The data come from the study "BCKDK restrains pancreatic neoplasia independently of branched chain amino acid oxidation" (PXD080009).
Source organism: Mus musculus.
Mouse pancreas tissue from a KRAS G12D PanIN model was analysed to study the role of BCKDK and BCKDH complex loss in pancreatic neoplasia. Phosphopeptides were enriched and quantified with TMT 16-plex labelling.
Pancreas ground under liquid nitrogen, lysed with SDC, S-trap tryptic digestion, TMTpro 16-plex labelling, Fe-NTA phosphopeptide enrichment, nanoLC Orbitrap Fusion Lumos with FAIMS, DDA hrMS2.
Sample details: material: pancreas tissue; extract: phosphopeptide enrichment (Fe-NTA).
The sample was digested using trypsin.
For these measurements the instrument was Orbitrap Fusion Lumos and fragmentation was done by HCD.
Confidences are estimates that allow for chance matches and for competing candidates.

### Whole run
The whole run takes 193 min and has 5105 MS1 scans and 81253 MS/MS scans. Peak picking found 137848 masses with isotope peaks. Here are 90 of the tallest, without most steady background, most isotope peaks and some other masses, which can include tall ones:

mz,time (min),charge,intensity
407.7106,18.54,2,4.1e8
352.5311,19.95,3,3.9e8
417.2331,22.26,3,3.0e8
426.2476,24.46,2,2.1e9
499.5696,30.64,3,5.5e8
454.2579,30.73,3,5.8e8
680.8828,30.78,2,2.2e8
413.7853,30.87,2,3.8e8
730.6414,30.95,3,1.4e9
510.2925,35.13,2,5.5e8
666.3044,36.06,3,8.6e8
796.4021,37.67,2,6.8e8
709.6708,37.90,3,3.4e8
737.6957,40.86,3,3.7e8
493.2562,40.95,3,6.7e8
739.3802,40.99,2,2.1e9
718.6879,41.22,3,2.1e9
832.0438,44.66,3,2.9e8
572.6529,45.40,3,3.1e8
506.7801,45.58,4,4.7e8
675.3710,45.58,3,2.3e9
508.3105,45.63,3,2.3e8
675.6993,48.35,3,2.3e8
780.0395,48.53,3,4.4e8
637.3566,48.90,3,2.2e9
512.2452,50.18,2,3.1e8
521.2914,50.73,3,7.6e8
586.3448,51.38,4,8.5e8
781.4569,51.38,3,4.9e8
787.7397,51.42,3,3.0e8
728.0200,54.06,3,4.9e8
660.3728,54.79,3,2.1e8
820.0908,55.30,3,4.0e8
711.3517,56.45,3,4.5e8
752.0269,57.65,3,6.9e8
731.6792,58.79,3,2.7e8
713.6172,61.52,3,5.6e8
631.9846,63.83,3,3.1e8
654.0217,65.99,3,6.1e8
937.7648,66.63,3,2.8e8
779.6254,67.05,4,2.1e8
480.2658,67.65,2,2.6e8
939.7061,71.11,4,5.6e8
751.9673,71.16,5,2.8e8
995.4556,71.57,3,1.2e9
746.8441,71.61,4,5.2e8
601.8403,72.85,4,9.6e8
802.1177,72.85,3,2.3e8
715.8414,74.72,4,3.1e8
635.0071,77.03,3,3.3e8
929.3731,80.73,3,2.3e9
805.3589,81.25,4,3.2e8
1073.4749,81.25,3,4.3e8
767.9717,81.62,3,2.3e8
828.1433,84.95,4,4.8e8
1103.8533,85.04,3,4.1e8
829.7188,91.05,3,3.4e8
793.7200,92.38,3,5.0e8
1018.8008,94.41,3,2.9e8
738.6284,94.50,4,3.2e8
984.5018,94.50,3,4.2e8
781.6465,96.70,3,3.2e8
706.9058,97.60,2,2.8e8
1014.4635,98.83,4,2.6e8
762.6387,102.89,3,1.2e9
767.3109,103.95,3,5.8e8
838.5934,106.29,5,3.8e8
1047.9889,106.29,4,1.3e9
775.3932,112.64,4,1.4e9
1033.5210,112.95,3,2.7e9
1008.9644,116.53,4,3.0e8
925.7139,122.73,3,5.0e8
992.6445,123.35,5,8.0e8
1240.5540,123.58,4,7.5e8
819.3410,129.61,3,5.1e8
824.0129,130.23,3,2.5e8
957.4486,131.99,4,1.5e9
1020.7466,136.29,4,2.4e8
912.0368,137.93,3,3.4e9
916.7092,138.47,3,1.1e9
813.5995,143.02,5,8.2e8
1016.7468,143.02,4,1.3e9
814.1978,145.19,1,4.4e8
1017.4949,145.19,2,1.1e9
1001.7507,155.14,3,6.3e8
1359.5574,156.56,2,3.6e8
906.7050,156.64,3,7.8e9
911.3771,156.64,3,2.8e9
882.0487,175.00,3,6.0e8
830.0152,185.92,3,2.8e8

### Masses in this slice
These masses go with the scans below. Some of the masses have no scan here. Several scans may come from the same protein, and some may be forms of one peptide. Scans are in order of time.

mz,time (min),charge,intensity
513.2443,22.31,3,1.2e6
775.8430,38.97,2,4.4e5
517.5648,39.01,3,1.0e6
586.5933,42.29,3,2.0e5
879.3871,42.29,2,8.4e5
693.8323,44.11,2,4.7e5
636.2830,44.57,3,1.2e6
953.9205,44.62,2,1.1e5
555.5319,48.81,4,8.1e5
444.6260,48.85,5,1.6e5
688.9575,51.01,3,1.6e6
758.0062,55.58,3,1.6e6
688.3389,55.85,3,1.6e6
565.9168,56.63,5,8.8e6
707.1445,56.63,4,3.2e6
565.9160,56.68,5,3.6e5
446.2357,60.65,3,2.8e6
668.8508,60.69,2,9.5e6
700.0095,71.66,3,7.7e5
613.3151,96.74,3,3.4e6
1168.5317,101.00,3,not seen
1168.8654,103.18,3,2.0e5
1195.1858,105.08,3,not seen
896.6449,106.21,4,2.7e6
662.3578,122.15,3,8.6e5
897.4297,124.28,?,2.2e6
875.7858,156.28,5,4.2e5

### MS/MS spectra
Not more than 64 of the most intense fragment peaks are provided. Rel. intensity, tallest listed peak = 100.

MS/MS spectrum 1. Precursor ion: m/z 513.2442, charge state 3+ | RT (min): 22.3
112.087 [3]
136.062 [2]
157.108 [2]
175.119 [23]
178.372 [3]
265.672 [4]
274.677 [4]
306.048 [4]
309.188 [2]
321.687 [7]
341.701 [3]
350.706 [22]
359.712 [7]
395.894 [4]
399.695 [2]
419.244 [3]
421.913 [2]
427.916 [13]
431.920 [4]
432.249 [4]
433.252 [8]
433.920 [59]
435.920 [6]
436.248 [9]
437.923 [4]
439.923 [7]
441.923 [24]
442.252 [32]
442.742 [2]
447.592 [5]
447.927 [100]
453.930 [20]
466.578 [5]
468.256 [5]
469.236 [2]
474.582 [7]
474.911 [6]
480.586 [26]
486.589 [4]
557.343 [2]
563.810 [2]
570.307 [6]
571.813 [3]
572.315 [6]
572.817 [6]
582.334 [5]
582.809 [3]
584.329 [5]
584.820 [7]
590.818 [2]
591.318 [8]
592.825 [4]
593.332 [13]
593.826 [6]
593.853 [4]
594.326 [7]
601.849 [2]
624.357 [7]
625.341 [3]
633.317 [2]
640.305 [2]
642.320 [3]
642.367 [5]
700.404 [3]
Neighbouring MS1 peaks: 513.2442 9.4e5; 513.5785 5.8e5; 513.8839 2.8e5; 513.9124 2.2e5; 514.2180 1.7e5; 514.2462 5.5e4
Peptide matches:
- (tmtpro)-S(ph)RST(ph)PVRDR [65%]
- (tmtpro)-SRS(ph)T(ph)PVRDR [15%]
- (tmtpro)-S(ph)RS(ph)TPVRDR [5%]
The fragments leave the site open.
Annotation (first sequence): y1 = 175.119, y5 = 642.367, y5 2+ = 321.687, y1-H2O = 157.108, y5-H2O = 624.357, y5-NH3 = 625.341, b2-H3PO4 2+ = 265.672, b3-H3PO4 2+ = 309.188, b4-H3PO4 2+ = 399.695, b8-H3PO4 2+ = 633.317, precursor-H3PO4 3+ = 480.586, imm(R-NH3) = 112.087

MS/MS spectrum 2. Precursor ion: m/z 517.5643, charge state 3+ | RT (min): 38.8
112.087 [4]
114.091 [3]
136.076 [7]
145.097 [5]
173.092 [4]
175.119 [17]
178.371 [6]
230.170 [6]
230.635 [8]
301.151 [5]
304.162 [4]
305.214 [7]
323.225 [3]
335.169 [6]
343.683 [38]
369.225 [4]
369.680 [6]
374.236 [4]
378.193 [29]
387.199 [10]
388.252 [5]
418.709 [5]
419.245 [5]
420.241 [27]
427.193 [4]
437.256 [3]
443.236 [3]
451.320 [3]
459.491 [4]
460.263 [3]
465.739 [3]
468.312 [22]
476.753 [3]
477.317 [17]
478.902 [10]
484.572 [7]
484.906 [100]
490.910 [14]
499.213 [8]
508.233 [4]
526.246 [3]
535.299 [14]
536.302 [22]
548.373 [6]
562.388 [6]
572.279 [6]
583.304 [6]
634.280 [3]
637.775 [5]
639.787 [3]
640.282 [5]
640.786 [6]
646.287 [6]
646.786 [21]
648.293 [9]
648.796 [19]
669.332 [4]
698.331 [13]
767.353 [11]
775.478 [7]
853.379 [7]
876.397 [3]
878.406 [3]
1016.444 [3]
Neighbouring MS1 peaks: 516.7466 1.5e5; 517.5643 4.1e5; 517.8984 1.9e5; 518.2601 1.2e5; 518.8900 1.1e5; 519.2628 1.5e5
Peptide matches:
- (tmtpro)-DYDS(ph)PERER [99%]
Annotation: y1 = 175.119, y2 = 304.162, y3 = 460.263, y3 2+ = 230.635, y5 2+ = 343.683, b1 = 420.241, b2 = 583.304, b3 = 698.331, y3-NH3 = 443.236, y4-NH3 = 572.279, y5-NH3 = 669.332, y5-NH3 2+ = 335.169, y6-H3PO4 2+ = 378.193, b4-H3PO4 = 767.353, precursor-H3PO4 3+ = 484.906, imm(R-NH3) = 112.087, imm(Y) = 136.076, whole tag = 305.214

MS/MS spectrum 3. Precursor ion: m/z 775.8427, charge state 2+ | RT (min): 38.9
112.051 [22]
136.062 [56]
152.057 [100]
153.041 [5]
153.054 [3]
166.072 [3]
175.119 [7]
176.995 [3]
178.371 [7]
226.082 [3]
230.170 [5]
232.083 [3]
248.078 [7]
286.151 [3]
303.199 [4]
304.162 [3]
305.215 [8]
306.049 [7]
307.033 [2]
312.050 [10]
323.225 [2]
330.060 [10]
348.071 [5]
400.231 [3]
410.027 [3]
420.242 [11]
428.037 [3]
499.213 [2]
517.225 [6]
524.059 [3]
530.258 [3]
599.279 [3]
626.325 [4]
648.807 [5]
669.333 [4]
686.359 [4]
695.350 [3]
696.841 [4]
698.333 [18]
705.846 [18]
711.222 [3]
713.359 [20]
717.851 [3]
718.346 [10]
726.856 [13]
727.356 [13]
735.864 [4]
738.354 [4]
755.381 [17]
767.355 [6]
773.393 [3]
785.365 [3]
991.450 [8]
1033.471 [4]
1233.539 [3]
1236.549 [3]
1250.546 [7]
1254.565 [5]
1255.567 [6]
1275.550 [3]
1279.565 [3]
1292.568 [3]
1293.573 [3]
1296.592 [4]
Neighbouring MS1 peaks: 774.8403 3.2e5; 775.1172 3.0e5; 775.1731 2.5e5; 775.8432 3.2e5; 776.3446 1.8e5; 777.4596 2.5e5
The same neutral mass as scan 2, in a different charge state and at about the same time. The peaks in common include that scan's b1, b3, y1 and y2.
Peptide matches:
- (tmtpro)-DYDS(ph)PERER [99%]
Annotation: y1 = 175.119, y2 = 304.162, y5 = 686.359, b1 = 420.242, b3 = 698.333, y2-H2O = 286.151, y5-NH3 = 669.333, y6-H3PO4 = 755.381, y8-H3PO4 = 1033.471, b4-H3PO4 = 767.355, precursor-H3PO4 2+ = 726.856, whole tag = 305.215, precursor-H3PO4 2+ isotope = 727.356

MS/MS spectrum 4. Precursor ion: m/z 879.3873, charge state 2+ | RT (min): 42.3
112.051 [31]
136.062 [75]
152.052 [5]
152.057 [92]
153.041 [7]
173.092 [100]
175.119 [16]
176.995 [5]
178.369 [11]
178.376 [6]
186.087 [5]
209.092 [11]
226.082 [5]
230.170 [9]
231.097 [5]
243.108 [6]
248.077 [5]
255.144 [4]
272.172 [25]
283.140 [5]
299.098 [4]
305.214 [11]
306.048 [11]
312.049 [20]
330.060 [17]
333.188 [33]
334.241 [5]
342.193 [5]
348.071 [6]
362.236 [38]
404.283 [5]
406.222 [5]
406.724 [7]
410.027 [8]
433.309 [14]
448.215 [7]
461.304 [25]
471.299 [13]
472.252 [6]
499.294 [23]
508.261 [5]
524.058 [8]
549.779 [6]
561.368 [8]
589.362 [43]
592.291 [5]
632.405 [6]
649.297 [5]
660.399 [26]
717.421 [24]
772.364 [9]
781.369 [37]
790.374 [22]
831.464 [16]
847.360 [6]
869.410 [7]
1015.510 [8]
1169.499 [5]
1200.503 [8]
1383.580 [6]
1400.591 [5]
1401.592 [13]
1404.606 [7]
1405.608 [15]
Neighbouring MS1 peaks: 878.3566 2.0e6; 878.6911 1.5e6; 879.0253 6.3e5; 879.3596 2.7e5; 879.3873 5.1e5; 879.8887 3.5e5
Peptide matches:
- (tmtpro)-GVQAGNS(ph)DTEGGQPG [90%]
- (tmtpro)-GVQAGNSDT(ph)EGGQPG [10%]
The fragments leave the site open.
Annotation (first sequence): y2 = 173.092, b1 = 362.236, b2 = 461.304, b3 = 589.362, b4 = 660.399, b5 = 717.421, b6 = 831.464, b11 = 1400.591, y3-H2O = 283.140, b8-H3PO4 = 1015.510, b11-NH3 = 1383.580, a1 = 334.241, a2 = 433.309, a3 = 561.368, a4 = 632.405, internal AGN = 243.108, whole tag = 305.214

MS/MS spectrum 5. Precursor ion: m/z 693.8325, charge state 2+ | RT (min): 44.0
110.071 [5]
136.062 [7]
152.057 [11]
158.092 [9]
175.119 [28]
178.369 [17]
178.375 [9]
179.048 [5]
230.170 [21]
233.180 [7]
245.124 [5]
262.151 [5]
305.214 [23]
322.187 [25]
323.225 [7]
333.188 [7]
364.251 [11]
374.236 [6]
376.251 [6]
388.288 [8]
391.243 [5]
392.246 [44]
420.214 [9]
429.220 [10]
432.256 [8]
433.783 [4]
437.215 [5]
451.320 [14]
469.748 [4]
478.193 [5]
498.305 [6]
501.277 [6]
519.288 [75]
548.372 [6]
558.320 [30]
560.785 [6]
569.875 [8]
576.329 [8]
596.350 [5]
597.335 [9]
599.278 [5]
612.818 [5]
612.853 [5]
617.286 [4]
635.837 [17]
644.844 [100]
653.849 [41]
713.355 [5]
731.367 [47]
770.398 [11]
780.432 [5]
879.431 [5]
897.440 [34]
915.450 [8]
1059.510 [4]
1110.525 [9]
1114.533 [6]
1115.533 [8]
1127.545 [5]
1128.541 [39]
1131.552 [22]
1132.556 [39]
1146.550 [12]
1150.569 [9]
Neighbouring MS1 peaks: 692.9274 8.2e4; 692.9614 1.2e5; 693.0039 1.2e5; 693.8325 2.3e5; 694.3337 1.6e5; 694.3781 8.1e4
Peptide matches:
- (tmtpro)-SPS(ph)PDSVASR [98%]
Annotation: y1 = 175.119, y2 = 262.151, y3 = 333.188, y4 = 432.256, y5 = 519.288, y7 = 731.367, b1 = 392.246, y1-NH3 = 158.092, y2-NH3 = 245.124, y5-H2O = 501.277, y6-NH3 = 617.286, y7-H2O = 713.355, y9-H3PO4 = 897.440, b3-H3PO4 = 558.320, b5-H3PO4 = 770.398, a1 = 364.251, precursor-H3PO4 2+ = 644.844, whole tag = 305.214

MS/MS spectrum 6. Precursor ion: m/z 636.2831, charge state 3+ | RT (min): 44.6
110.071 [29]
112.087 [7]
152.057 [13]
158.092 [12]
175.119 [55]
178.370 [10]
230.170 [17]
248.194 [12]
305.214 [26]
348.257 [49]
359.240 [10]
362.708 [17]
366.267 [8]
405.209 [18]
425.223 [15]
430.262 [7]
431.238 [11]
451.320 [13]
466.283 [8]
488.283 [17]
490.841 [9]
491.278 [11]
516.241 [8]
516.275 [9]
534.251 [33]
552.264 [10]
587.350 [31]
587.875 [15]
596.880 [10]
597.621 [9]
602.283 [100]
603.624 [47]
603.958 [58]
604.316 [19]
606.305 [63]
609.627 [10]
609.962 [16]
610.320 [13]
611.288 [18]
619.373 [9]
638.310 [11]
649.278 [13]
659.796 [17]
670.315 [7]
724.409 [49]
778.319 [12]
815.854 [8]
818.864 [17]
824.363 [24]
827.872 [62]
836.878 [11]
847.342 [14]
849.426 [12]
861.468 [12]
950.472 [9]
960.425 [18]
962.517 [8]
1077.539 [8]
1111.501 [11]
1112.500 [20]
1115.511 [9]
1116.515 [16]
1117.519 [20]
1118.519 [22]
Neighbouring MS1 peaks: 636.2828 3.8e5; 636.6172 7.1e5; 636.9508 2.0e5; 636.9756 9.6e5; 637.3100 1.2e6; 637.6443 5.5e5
Peptide matches:
- (tmtpro)-ADDSRIS(ph)EDETER [99%]
Annotation: y1 = 175.119, y3 = 405.209, y4 = 534.251, y5 = 649.278, y6 = 778.319, b2 = 491.278, b3 = 606.305, b5 2+ = 425.223, b6 = 962.517, y1-NH3 = 158.092, y4-H2O = 516.241, y7-H3PO4 = 847.342, y8-H3PO4 = 960.425, y10-H3PO4 2+ = 602.283, y11-H3PO4 2+ = 659.796, b7-H2O = 1111.501, b7-NH3 = 1112.500, b7-H3PO4 2+ = 516.275, b9-H3PO4 2+ = 638.310, a1 = 348.257, precursor-H3PO4 3+ = 603.624, imm(R-NH3) = 112.087, whole tag = 305.214, precursor-H3PO4 3+ isotope = 603.958

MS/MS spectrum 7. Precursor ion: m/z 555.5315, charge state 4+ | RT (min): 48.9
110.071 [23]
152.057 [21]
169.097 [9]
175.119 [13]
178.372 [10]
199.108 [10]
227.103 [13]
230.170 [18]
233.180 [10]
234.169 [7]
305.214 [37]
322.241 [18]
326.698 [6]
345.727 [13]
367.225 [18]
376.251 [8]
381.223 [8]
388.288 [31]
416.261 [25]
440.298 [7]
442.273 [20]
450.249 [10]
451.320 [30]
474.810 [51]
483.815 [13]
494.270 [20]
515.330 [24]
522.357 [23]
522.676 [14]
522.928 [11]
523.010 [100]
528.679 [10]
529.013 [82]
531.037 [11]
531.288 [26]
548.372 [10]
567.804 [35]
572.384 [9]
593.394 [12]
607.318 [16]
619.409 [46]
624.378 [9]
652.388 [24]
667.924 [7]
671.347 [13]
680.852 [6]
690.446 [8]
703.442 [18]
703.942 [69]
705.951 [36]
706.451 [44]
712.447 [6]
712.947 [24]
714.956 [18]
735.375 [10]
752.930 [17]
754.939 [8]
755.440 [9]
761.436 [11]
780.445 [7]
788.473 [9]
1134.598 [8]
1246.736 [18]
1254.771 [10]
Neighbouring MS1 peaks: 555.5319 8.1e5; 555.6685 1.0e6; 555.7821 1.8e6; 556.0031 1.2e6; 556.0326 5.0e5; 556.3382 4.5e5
Peptide matches:
- (tmtpro)-HLS(ph)HPEPEQQHVIQR [99%]
Annotation: y1 = 175.119, y3 = 416.261, y4 = 515.330, y5 = 652.388, y5 2+ = 326.698, y6 = 780.445, y9 = 1134.598, y9 2+ = 567.804, y11 2+ = 680.852, b1 = 442.273, b3-H3PO4 = 624.378, b4-H3PO4 = 761.436, b4-H3PO4 2+ = 381.223, b6-H3PO4 2+ = 494.270, b8-H3PO4 2+ = 607.318, b9-H3PO4 2+ = 671.347, b10-H3PO4 2+ = 735.375, precursor-H3PO4 4+ = 531.037, imm(H) = 110.071, whole tag = 305.214, precursor-H3PO4 4+ isotope = 531.288

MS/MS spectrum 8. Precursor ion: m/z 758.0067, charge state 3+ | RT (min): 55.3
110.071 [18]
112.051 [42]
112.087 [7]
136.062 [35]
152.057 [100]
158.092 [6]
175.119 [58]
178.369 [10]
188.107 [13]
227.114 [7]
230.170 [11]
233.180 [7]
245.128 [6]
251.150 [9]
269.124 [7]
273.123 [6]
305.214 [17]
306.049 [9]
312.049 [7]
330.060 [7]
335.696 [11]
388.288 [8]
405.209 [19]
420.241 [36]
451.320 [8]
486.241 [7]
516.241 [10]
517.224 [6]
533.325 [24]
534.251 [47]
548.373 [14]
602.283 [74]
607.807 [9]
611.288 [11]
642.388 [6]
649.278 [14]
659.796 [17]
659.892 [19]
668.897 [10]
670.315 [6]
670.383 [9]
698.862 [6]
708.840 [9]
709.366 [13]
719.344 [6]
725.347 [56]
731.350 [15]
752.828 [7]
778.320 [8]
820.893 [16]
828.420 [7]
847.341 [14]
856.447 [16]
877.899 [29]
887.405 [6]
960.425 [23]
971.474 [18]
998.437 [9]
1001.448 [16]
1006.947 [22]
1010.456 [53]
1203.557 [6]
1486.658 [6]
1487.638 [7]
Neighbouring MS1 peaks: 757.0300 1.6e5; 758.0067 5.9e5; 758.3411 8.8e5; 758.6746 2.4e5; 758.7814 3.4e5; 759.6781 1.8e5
Relative to scan 6, the neutral mass is about 365.17 Da heavier. The peaks in common include scan 6's y1, y3, y4, y5 and y6. Moved by the same mass, divided by the ion's charge: that scan's b2 to 856.447 (b5 here), b3 to 971.474 (b6 here), b5 2+ to 607.807 (b8 2+ here).
Peptide matches:
- (tmtpro)-DLHADDSRIS(ph)EDETER [99%]
Annotation: y1 = 175.119, y3 = 405.209, y4 = 534.251, y5 = 649.278, y6 = 778.320, b1 = 420.241, b2 = 533.325, b3 = 670.383, b3 2+ = 335.696, b5 = 856.447, b6 = 971.474, b6 2+ = 486.241, b8 2+ = 607.807, y1-NH3 = 158.092, y4-H2O = 516.241, y4-NH3 = 517.224, y7-H3PO4 = 847.341, y8-H3PO4 = 960.425, y10-H3PO4 = 1203.557, y10-H3PO4 2+ = 602.283, y11-H3PO4 2+ = 659.796, y13-H3PO4 2+ = 752.828, y15-H3PO4 2+ = 877.899, b10-H3PO4 2+ = 698.862, b12-H3PO4 2+ = 820.893, a3 = 642.388, precursor-H3PO4 3+ = 725.347, internal LH = 251.150, imm(H) = 110.071, imm(R-NH3) = 112.087, whole tag = 305.214

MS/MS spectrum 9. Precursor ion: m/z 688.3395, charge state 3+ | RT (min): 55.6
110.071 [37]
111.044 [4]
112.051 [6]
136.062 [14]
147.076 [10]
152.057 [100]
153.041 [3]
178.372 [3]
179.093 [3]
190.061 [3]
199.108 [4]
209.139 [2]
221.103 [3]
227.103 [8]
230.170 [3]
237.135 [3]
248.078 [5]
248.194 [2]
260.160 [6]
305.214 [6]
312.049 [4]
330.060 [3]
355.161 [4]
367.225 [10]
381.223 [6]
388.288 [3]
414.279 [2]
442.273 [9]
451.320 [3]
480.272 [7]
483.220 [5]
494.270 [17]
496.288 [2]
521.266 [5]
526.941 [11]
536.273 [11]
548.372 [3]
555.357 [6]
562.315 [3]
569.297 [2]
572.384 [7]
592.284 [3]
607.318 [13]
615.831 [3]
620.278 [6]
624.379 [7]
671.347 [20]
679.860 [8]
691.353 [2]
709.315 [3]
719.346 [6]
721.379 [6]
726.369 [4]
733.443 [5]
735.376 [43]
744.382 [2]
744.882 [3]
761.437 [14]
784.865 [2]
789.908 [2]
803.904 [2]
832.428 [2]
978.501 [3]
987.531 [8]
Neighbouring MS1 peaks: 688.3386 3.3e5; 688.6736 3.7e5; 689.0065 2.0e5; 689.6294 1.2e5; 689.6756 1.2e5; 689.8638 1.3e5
Relative to scan 7, this peptide measures about 156.10 Da lighter. Shared peaks include scan 7's b1. Shifted by that mass: scan 7's y3 to 260.160 (y2 here), y5 to 496.288 (y4 here), y9 to 978.501 (y8 here).
Peptide matches:
- (tmtpro)-HLS(ph)HPEPEQQHVIQ [99%]
Annotation: y1 = 147.076, y2 = 260.160, y4 = 496.288, y8 = 978.501, b1 = 442.273, b2 = 555.357, y5-NH3 = 607.318, y6-NH3 = 735.376, b3-H3PO4 = 624.379, b4-H3PO4 = 761.437, b4-H3PO4 2+ = 381.223, b6-H3PO4 = 987.531, b6-H3PO4 2+ = 494.270, b9-H3PO4 2+ = 671.347, b11-H3PO4 2+ = 803.904, a1 = 414.279, internal PEQ = 355.161, internal PEQQ = 483.220, internal PEQQH = 620.278, internal PEPEQQ = 709.315, internal PEQQHV = 719.346, imm(H) = 110.071, whole tag = 305.214

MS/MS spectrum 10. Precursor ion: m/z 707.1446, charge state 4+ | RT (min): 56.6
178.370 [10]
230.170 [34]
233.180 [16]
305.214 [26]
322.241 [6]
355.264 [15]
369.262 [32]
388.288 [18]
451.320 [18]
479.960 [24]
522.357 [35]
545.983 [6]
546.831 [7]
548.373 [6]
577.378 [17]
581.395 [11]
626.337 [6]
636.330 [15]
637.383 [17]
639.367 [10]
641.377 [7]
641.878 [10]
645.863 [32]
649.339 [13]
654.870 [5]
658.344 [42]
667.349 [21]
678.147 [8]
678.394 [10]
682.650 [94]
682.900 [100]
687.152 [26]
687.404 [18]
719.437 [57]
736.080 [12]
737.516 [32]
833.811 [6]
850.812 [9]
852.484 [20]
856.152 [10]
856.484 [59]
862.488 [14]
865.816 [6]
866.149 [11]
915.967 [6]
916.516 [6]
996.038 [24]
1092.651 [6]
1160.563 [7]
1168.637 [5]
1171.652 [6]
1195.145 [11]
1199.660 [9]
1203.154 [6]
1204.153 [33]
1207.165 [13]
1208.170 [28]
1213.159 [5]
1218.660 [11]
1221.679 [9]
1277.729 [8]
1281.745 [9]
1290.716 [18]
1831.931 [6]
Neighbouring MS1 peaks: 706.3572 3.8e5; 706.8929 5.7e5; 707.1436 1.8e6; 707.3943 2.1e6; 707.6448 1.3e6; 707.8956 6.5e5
Peptide matches:
- (tmtpro)-K(tmtpro)PEEES(ph)PRK(tmtpro)DDAK(tmtpro) [99%]
Annotation: y1 = 451.320, y2 = 522.357, y3 = 637.383, y7 2+ = 719.437, y7 3+ = 479.960, b1 = 737.516, b1 2+ = 369.262, b4 = 1092.651, b4 2+ = 546.831, y12-H3PO4 2+ = 996.038, b6-H3PO4 = 1290.716, b6-H3PO4 2+ = 645.863, precursor-H3PO4 4+ = 682.650, internal PRK(tmtpro)DD = 916.516, whole tag = 305.214, precursor-H3PO4 4+ isotope = 682.900

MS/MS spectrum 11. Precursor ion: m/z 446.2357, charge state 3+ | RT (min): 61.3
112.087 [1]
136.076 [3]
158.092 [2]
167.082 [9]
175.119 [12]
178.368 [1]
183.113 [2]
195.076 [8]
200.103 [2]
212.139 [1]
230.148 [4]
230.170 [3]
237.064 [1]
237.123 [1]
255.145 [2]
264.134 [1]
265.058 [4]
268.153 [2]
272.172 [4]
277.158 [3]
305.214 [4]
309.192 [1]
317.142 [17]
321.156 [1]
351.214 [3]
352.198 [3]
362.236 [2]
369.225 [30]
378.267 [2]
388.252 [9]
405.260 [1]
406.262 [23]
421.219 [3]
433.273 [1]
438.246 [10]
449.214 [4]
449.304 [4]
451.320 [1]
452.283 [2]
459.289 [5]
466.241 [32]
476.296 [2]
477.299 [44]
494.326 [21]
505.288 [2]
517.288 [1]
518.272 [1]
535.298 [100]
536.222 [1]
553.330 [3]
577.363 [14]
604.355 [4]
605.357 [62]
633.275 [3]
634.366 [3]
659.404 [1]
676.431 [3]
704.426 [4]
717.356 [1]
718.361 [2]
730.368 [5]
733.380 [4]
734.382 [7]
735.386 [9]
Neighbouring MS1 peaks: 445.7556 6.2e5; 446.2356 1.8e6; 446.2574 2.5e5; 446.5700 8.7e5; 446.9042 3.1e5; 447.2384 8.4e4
Peptide matches:
- (tmtpro)-TAQVPS(ph)PPR [99%]
Annotation: y1 = 175.119, y2 = 272.172, y3 = 369.225, y4 = 536.222, y5 = 633.275, y5 2+ = 317.142, b1 = 406.262, b2 = 477.299, b3 = 605.357, b4 = 704.426, y1-NH3 = 158.092, y2-NH3 = 255.145, y3-H2O = 351.214, y3-NH3 = 352.198, y4-H3PO4 = 438.246, y5-H3PO4 = 535.298, y5-H3PO4 2+ = 268.153, y6-H3PO4 = 634.366, b2-H2O = 459.289, a1 = 378.267, a2 = 449.304, a3 = 577.363, a4 = 676.431, internal AQ = 200.103, internal PS(ph)-CO = 237.064, internal PS(ph) = 265.058, imm(R-NH3) = 112.087, whole tag = 305.214

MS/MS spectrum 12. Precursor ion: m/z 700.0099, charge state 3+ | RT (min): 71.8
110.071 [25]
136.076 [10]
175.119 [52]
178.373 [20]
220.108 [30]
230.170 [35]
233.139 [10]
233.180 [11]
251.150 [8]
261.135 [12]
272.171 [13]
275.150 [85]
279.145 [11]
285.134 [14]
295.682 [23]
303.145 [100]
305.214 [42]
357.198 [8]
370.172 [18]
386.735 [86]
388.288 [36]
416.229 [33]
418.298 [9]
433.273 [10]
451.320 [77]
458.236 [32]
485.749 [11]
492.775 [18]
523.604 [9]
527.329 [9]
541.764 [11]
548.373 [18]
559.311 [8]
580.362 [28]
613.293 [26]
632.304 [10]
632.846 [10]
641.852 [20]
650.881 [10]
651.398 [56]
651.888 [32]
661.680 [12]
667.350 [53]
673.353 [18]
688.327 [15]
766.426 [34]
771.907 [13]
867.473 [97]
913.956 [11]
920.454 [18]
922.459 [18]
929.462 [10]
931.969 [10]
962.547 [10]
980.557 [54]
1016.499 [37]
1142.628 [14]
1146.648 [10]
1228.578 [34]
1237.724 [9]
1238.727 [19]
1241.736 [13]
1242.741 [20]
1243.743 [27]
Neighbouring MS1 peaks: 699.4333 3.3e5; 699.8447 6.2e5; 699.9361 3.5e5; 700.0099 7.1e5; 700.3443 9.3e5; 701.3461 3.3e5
Peptide matches:
- (tmtpro)-ERLS(ph)PDSQLTEAPDR [99%]
Annotation: y1 = 175.119, y4 = 458.236, y6 = 688.327, y8 = 929.462, y9 = 1016.499, y11 = 1228.578, b2 2+ = 295.682, b6 2+ = 541.764, y3-NH3 = 370.172, y5-H2O 2+ = 285.134, b4-H3PO4 2+ = 386.735, b6-H3PO4 2+ = 492.775, b11-H3PO4 2+ = 771.907, precursor-H3PO4 3+ = 667.350, whole tag = 305.214

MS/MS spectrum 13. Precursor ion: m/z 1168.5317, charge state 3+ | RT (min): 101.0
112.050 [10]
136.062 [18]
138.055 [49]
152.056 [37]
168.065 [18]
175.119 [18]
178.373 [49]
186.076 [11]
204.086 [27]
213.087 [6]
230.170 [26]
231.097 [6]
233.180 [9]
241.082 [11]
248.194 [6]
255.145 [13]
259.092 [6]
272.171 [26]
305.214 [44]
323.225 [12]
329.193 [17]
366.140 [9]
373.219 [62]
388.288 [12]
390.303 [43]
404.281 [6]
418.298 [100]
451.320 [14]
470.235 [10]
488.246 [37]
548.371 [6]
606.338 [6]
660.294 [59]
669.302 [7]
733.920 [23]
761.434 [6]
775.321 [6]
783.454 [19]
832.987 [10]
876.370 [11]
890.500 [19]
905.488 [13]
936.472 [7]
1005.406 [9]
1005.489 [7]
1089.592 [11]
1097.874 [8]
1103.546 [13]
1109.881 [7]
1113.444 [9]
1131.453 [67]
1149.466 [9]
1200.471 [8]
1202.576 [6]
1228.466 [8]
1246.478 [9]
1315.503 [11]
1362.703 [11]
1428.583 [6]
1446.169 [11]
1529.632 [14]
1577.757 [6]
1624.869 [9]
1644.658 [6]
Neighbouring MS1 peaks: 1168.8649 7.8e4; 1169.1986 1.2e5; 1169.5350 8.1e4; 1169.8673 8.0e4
Peptide matches:
- (tmtpro)-LPSSTDK(tmtpro)EVVDT(ph)LS(ph)NGSETDGDDTPR [70%]
- (tmtpro)-LPSSTDK(tmtpro)EVVDTLS(ph)NGS(ph)ETDGDDTPR [15%]
- (tmtpro)-LPSSTDK(tmtpro)EVVDT(ph)LSNGS(ph)ETDGDDTPR [10%]
The fragments leave the site open.
Annotation (first sequence): y1 = 175.119, y2 = 272.171, y3 = 373.219, y4 = 488.246, y6 = 660.294, y7 = 775.321, y8 = 876.370, y9 = 1005.406, y11 = 1149.466, b1 = 418.298, b6 = 905.488, b8 2+ = 733.920, b9 2+ = 783.454, b10 2+ = 832.987, b11 2+ = 890.500, y2-NH3 = 255.145, y4-H2O = 470.235, y11-H2O = 1131.453, y12-NH3 = 1246.478, a1 = 390.303, internal ET-H2O = 213.087, internal ET = 231.097, whole tag = 305.214

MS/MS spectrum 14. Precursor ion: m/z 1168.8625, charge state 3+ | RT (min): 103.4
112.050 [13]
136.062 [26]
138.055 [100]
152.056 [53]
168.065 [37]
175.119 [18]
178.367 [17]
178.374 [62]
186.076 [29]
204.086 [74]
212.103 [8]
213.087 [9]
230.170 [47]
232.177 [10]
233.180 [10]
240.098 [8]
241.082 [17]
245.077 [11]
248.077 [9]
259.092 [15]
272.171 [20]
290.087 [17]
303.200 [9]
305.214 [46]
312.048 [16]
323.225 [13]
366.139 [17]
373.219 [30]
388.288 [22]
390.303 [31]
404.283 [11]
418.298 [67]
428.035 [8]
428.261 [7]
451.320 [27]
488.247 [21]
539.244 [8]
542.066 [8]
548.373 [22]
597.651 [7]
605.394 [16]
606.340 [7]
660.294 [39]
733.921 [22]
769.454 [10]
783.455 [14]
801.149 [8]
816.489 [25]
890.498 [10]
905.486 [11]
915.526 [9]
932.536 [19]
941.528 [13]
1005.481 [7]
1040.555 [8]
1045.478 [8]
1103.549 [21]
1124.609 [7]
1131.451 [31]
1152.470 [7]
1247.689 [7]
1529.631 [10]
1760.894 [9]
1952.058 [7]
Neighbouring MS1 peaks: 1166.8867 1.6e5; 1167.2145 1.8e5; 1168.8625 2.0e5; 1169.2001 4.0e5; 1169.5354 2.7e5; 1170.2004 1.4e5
Peptide matches:
- (tmtpro)-LPSSTDK(tmtpro)EVVDT(ph)LS(ph)N(deam)GSETDGDDTPR [65%]
- (tmtpro)-LPSSTDK(tmtpro)EVVDTLS(ph)NGS(ph)ETDGDDTPR isolated at M+1 [10%]
- (tmtpro)-LPSSTDK(tmtpro)EVVDTLS(ph)NGSET(ph)DGDDTPR isolated at M+1 [5%]
Annotation (first sequence): y1 = 175.119, y2 = 272.171, y3 = 373.219, y4 = 488.247, y6 = 660.294, b1 = 418.298, b6 = 905.486, b8 2+ = 733.921, b9 2+ = 783.455, b11 2+ = 890.498, y11-H2O = 1131.451, a1 = 390.303, whole tag = 305.214

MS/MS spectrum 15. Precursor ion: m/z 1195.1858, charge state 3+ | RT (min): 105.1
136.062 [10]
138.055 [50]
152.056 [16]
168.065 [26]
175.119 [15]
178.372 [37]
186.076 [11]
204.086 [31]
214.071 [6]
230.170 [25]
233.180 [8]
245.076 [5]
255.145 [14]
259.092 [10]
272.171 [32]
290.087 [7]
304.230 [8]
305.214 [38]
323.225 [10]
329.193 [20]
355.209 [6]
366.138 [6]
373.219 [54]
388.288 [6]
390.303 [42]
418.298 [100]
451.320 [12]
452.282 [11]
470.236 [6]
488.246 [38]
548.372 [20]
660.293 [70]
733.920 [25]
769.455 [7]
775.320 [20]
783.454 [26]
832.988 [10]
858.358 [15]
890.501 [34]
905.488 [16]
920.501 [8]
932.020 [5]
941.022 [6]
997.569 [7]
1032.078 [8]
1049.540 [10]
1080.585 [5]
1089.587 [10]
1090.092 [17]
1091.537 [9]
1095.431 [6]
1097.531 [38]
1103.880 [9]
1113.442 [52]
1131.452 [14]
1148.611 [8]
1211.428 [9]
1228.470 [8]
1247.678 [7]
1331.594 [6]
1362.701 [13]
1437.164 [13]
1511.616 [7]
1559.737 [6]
Peptide matches:
- (tmtpro)-LPSSTDK(tmtpro)EVVDTLS(ph)NGS(ph)ET(ph)DGDDTPR [65%]
- (tmtpro)-LPSSTDK(tmtpro)EVVDT(ph)LS(ph)NGSET(ph)DGDDTPR [20%]
- (tmtpro)-LPSSTDK(tmtpro)EVVDT(ph)LSNGS(ph)ET(ph)DGDDTPR [10%]
The fragments leave the site open.
Annotation (first sequence): y1 = 175.119, y2 = 272.171, y3 = 373.219, y4 = 488.246, y6 = 660.293, y7 = 775.320, b1 = 418.298, b6 = 905.488, b8 2+ = 733.920, b9 2+ = 783.454, b10 2+ = 832.988, b11 2+ = 890.501, b12 2+ = 941.022, b13 2+ = 997.569, y2-NH3 = 255.145, y3-H2O = 355.209, y4-H2O = 470.236, y8-H3PO4 = 858.358, y11-H3PO4 = 1211.428, b12-H2O 2+ = 932.020, b14-H3PO4 2+ = 1032.078, a1 = 390.303, internal PSSTDK(tmtpro) = 920.501, whole tag = 305.214

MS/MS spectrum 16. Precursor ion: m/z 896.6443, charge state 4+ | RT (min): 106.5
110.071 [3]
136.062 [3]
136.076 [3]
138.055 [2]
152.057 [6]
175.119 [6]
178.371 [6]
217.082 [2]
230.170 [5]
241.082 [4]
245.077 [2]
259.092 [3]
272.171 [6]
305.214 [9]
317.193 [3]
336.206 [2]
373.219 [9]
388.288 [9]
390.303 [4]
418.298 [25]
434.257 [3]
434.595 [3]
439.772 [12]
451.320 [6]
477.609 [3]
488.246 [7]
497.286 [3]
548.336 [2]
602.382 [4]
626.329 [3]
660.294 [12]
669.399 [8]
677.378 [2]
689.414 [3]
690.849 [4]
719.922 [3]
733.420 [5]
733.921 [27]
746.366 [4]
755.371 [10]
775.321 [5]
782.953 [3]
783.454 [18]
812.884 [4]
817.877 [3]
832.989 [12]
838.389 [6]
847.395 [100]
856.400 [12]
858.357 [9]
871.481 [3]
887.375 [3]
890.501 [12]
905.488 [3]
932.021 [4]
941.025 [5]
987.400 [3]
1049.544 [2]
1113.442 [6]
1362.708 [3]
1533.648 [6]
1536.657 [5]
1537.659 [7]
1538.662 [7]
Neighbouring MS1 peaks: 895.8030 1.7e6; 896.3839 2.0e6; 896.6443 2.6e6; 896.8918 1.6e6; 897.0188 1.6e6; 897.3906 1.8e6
Peptide matches:
- (tmtpro)-LPSSTDK(tmtpro)EVVDTLS(ph)NGS(ph)ET(ph)DGDDTPR [55%]
- (tmtpro)-LPSSTDK(tmtpro)EVVDT(ph)LSNGS(ph)ET(ph)DGDDTPR [20%]
- (tmtpro)-LPSSTDK(tmtpro)EVVDT(ph)LS(ph)NGSET(ph)DGDDTPR [15%]
The fragments leave the site open.
Annotation (first sequence): y1 = 175.119, y2 = 272.171, y3 = 373.219, y4 = 488.246, y6 = 660.294, y7 = 775.321, b1 = 418.298, b3 = 602.382, b4 = 689.414, b6 = 905.488, b7 2+ = 669.399, b8 2+ = 733.921, b9 2+ = 783.454, b10 2+ = 832.989, b11 2+ = 890.501, b12 2+ = 941.025, y8-H3PO4 = 858.357, y9-H3PO4 = 987.400, b12-H2O 2+ = 932.021, a1 = 390.303, internal DK(tmtpro)E = 677.378, whole tag = 305.214

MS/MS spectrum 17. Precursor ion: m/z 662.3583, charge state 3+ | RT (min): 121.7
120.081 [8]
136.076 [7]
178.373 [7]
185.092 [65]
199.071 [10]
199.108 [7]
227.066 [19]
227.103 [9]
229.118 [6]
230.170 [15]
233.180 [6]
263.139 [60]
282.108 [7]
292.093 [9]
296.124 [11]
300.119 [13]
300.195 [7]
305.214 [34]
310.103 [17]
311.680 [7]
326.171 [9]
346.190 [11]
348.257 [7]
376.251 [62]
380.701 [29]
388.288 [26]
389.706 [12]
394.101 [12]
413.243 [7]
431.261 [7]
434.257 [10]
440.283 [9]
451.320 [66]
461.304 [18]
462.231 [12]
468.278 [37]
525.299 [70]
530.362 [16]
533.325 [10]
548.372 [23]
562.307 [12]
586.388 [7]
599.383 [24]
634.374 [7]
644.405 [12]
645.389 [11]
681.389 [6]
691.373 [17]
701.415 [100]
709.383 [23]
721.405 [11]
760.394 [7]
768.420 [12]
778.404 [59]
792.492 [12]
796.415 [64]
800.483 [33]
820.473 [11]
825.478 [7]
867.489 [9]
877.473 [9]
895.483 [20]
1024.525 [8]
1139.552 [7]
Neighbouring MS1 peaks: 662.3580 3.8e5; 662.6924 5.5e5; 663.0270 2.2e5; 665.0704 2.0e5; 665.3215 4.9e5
Peptide matches:
- (tmtpro)-APLDVPES(ph)PK(tmtpro)PF [99%]
Annotation: y2 = 263.139, y4 = 792.492, b1 = 376.251, b3 = 586.388, b4 = 701.415, b5 = 800.483, y5-H3PO4 2+ = 431.261, y11-H2O 2+ = 796.415, a1 = 348.257, internal PLD = 326.171, internal PES(ph) = 394.101, imm(F) = 120.081, whole tag = 305.214

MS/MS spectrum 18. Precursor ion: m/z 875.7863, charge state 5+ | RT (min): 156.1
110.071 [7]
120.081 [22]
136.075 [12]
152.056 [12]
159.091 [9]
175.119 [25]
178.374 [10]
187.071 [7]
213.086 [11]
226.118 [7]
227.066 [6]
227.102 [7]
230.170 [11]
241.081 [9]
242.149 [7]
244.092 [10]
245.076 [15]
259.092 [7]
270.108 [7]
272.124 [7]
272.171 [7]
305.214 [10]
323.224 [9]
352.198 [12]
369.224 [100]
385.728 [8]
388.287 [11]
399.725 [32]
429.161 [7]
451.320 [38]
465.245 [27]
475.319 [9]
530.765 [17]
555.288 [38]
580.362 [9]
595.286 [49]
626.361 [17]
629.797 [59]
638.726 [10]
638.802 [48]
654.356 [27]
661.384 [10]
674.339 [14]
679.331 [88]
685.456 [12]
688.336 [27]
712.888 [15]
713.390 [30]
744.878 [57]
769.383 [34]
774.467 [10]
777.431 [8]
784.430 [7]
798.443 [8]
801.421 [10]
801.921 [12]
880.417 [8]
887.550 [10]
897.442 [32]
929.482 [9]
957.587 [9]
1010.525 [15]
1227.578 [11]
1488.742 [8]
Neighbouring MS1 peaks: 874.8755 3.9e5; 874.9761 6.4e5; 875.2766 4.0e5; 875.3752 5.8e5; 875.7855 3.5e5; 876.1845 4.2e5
Peptide matches:
- (tmtpro)-LNEHMMESVLISDS(ph)PNNS(ph)EGDVGDLGC(cam)LQDVGEPPR [55%]
- (tmtpro)-LNEHMMESVLIS(ph)DS(ph)PNNSEGDVGDLGC(cam)LQDVGEPPR [35%]
- (tmtpro)-LNEHMMESVLIS(ph)DSPNNS(ph)EGDVGDLGC(cam)LQDVGEPPR [5%]
The fragments leave the site open.
Annotation (first sequence): y1 = 175.119, y2 = 272.171, y3 = 369.224, y5 = 555.288, y6 = 654.356, y7 = 769.383, y8 = 897.442, y9 = 1010.525, y11 = 1227.578, b3 = 661.384, b4 = 798.443, b4 2+ = 399.725, b5 = 929.482, b5 2+ = 465.245, b6 2+ = 530.765, b7 2+ = 595.286, b8 2+ = 638.802, b9 2+ = 688.336, b10 = 1488.742, b10 2+ = 744.878, b11 2+ = 801.421, y3-NH3 = 352.198, y8-NH3 = 880.417, b8-H2O 2+ = 629.797, b9-H2O 2+ = 679.331, internal EG = 187.071, internal EP = 227.102, internal LQ = 242.149, internal NE = 244.092, internal GDV = 272.124, imm(H) = 110.071, whole tag = 305.214, b11 2+ isotope = 801.921

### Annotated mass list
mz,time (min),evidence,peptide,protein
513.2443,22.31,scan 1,(tmtpro)-S(ph)RST(ph)PVRDR (site uncertain),Acin1
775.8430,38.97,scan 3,(tmtpro)-DYDS(ph)PERER,Rbm5
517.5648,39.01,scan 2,(tmtpro)-DYDS(ph)PERER,Rbm5
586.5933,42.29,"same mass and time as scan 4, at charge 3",(tmtpro)-GVQAGNS(ph)DTEGGQPG (site uncertain),Acin1
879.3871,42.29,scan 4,(tmtpro)-GVQAGNS(ph)DTEGGQPG (site uncertain),Acin1
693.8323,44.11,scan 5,(tmtpro)-SPS(ph)PDSVASR,Acin1
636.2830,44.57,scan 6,(tmtpro)-ADDSRIS(ph)EDETER,Acin1
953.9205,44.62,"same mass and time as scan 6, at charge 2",(tmtpro)-ADDSRIS(ph)EDETER,Acin1
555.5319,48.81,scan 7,(tmtpro)-HLS(ph)HPEPEQQHVIQR,Acin1
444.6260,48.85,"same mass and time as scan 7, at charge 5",(tmtpro)-HLS(ph)HPEPEQQHVIQR,Acin1
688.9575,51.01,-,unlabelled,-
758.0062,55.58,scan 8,(tmtpro)-DLHADDSRIS(ph)EDETER,Acin1
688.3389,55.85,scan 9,(tmtpro)-HLS(ph)HPEPEQQHVIQ,Acin1
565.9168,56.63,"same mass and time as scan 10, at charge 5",(tmtpro)-K(tmtpro)PEEES(ph)PRK(tmtpro)DDAK(tmtpro),Nasp
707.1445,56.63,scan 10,(tmtpro)-K(tmtpro)PEEES(ph)PRK(tmtpro)DDAK(tmtpro),Nasp
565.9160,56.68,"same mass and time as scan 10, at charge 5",(tmtpro)-K(tmtpro)PEEES(ph)PRK(tmtpro)DDAK(tmtpro),Nasp
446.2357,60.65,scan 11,(tmtpro)-TAQVPS(ph)PPR,Acin1
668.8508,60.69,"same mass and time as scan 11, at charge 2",(tmtpro)-TAQVPS(ph)PPR,Acin1
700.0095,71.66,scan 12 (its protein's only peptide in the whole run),(tmtpro)-ERLS(ph)PDSQLTEAPDR,Gfi1 (rests on one peptide)
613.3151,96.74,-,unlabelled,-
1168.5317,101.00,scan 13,(tmtpro)-LPSSTDK(tmtpro)EVVDT(ph)LS(ph)NGSETDGDDTPR (site uncertain),Trappc12
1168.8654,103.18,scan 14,(tmtpro)-LPSSTDK(tmtpro)EVVDT(ph)LS(ph)N(deam)GSETDGDDTPR (uncertain),"Trappc12, if the peptide is right"
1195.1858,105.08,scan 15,(tmtpro)-LPSSTDK(tmtpro)EVVDTLS(ph)NGS(ph)ET(ph)DGDDTPR (site uncertain),Trappc12
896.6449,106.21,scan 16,(tmtpro)-LPSSTDK(tmtpro)EVVDTLS(ph)NGS(ph)ET(ph)DGDDTPR (site uncertain),Trappc12
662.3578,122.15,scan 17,(tmtpro)-APLDVPES(ph)PK(tmtpro)PF,Trappc12
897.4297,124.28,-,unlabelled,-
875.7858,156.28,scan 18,(tmtpro)-LNEHMMESVLISDS(ph)PNNS(ph)EGDVGDLGC(cam)LQDVGEPPR (site uncertain),Trappc12

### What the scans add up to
- Scans 1, 4, 5, 6, 7, 8, 9 and 11: 8 peptides of Apoptotic chromatin condensation inducer in the nucleus (Acin1, Q9JIX8). These scans cover residues 593-602, 708-722, 832-846, 889-904, 998-1006 and 1326-1334 of its 1338 residues.
- Scans 13, 15, 16, 17 and 18: 3 peptides of Trafficking protein particle complex subunit 12 (Trappc12, Q8K2L8). These scans cover residues 70-105, 112-137 and 331-342 of its 797 residues. Scan 14 may belong here too.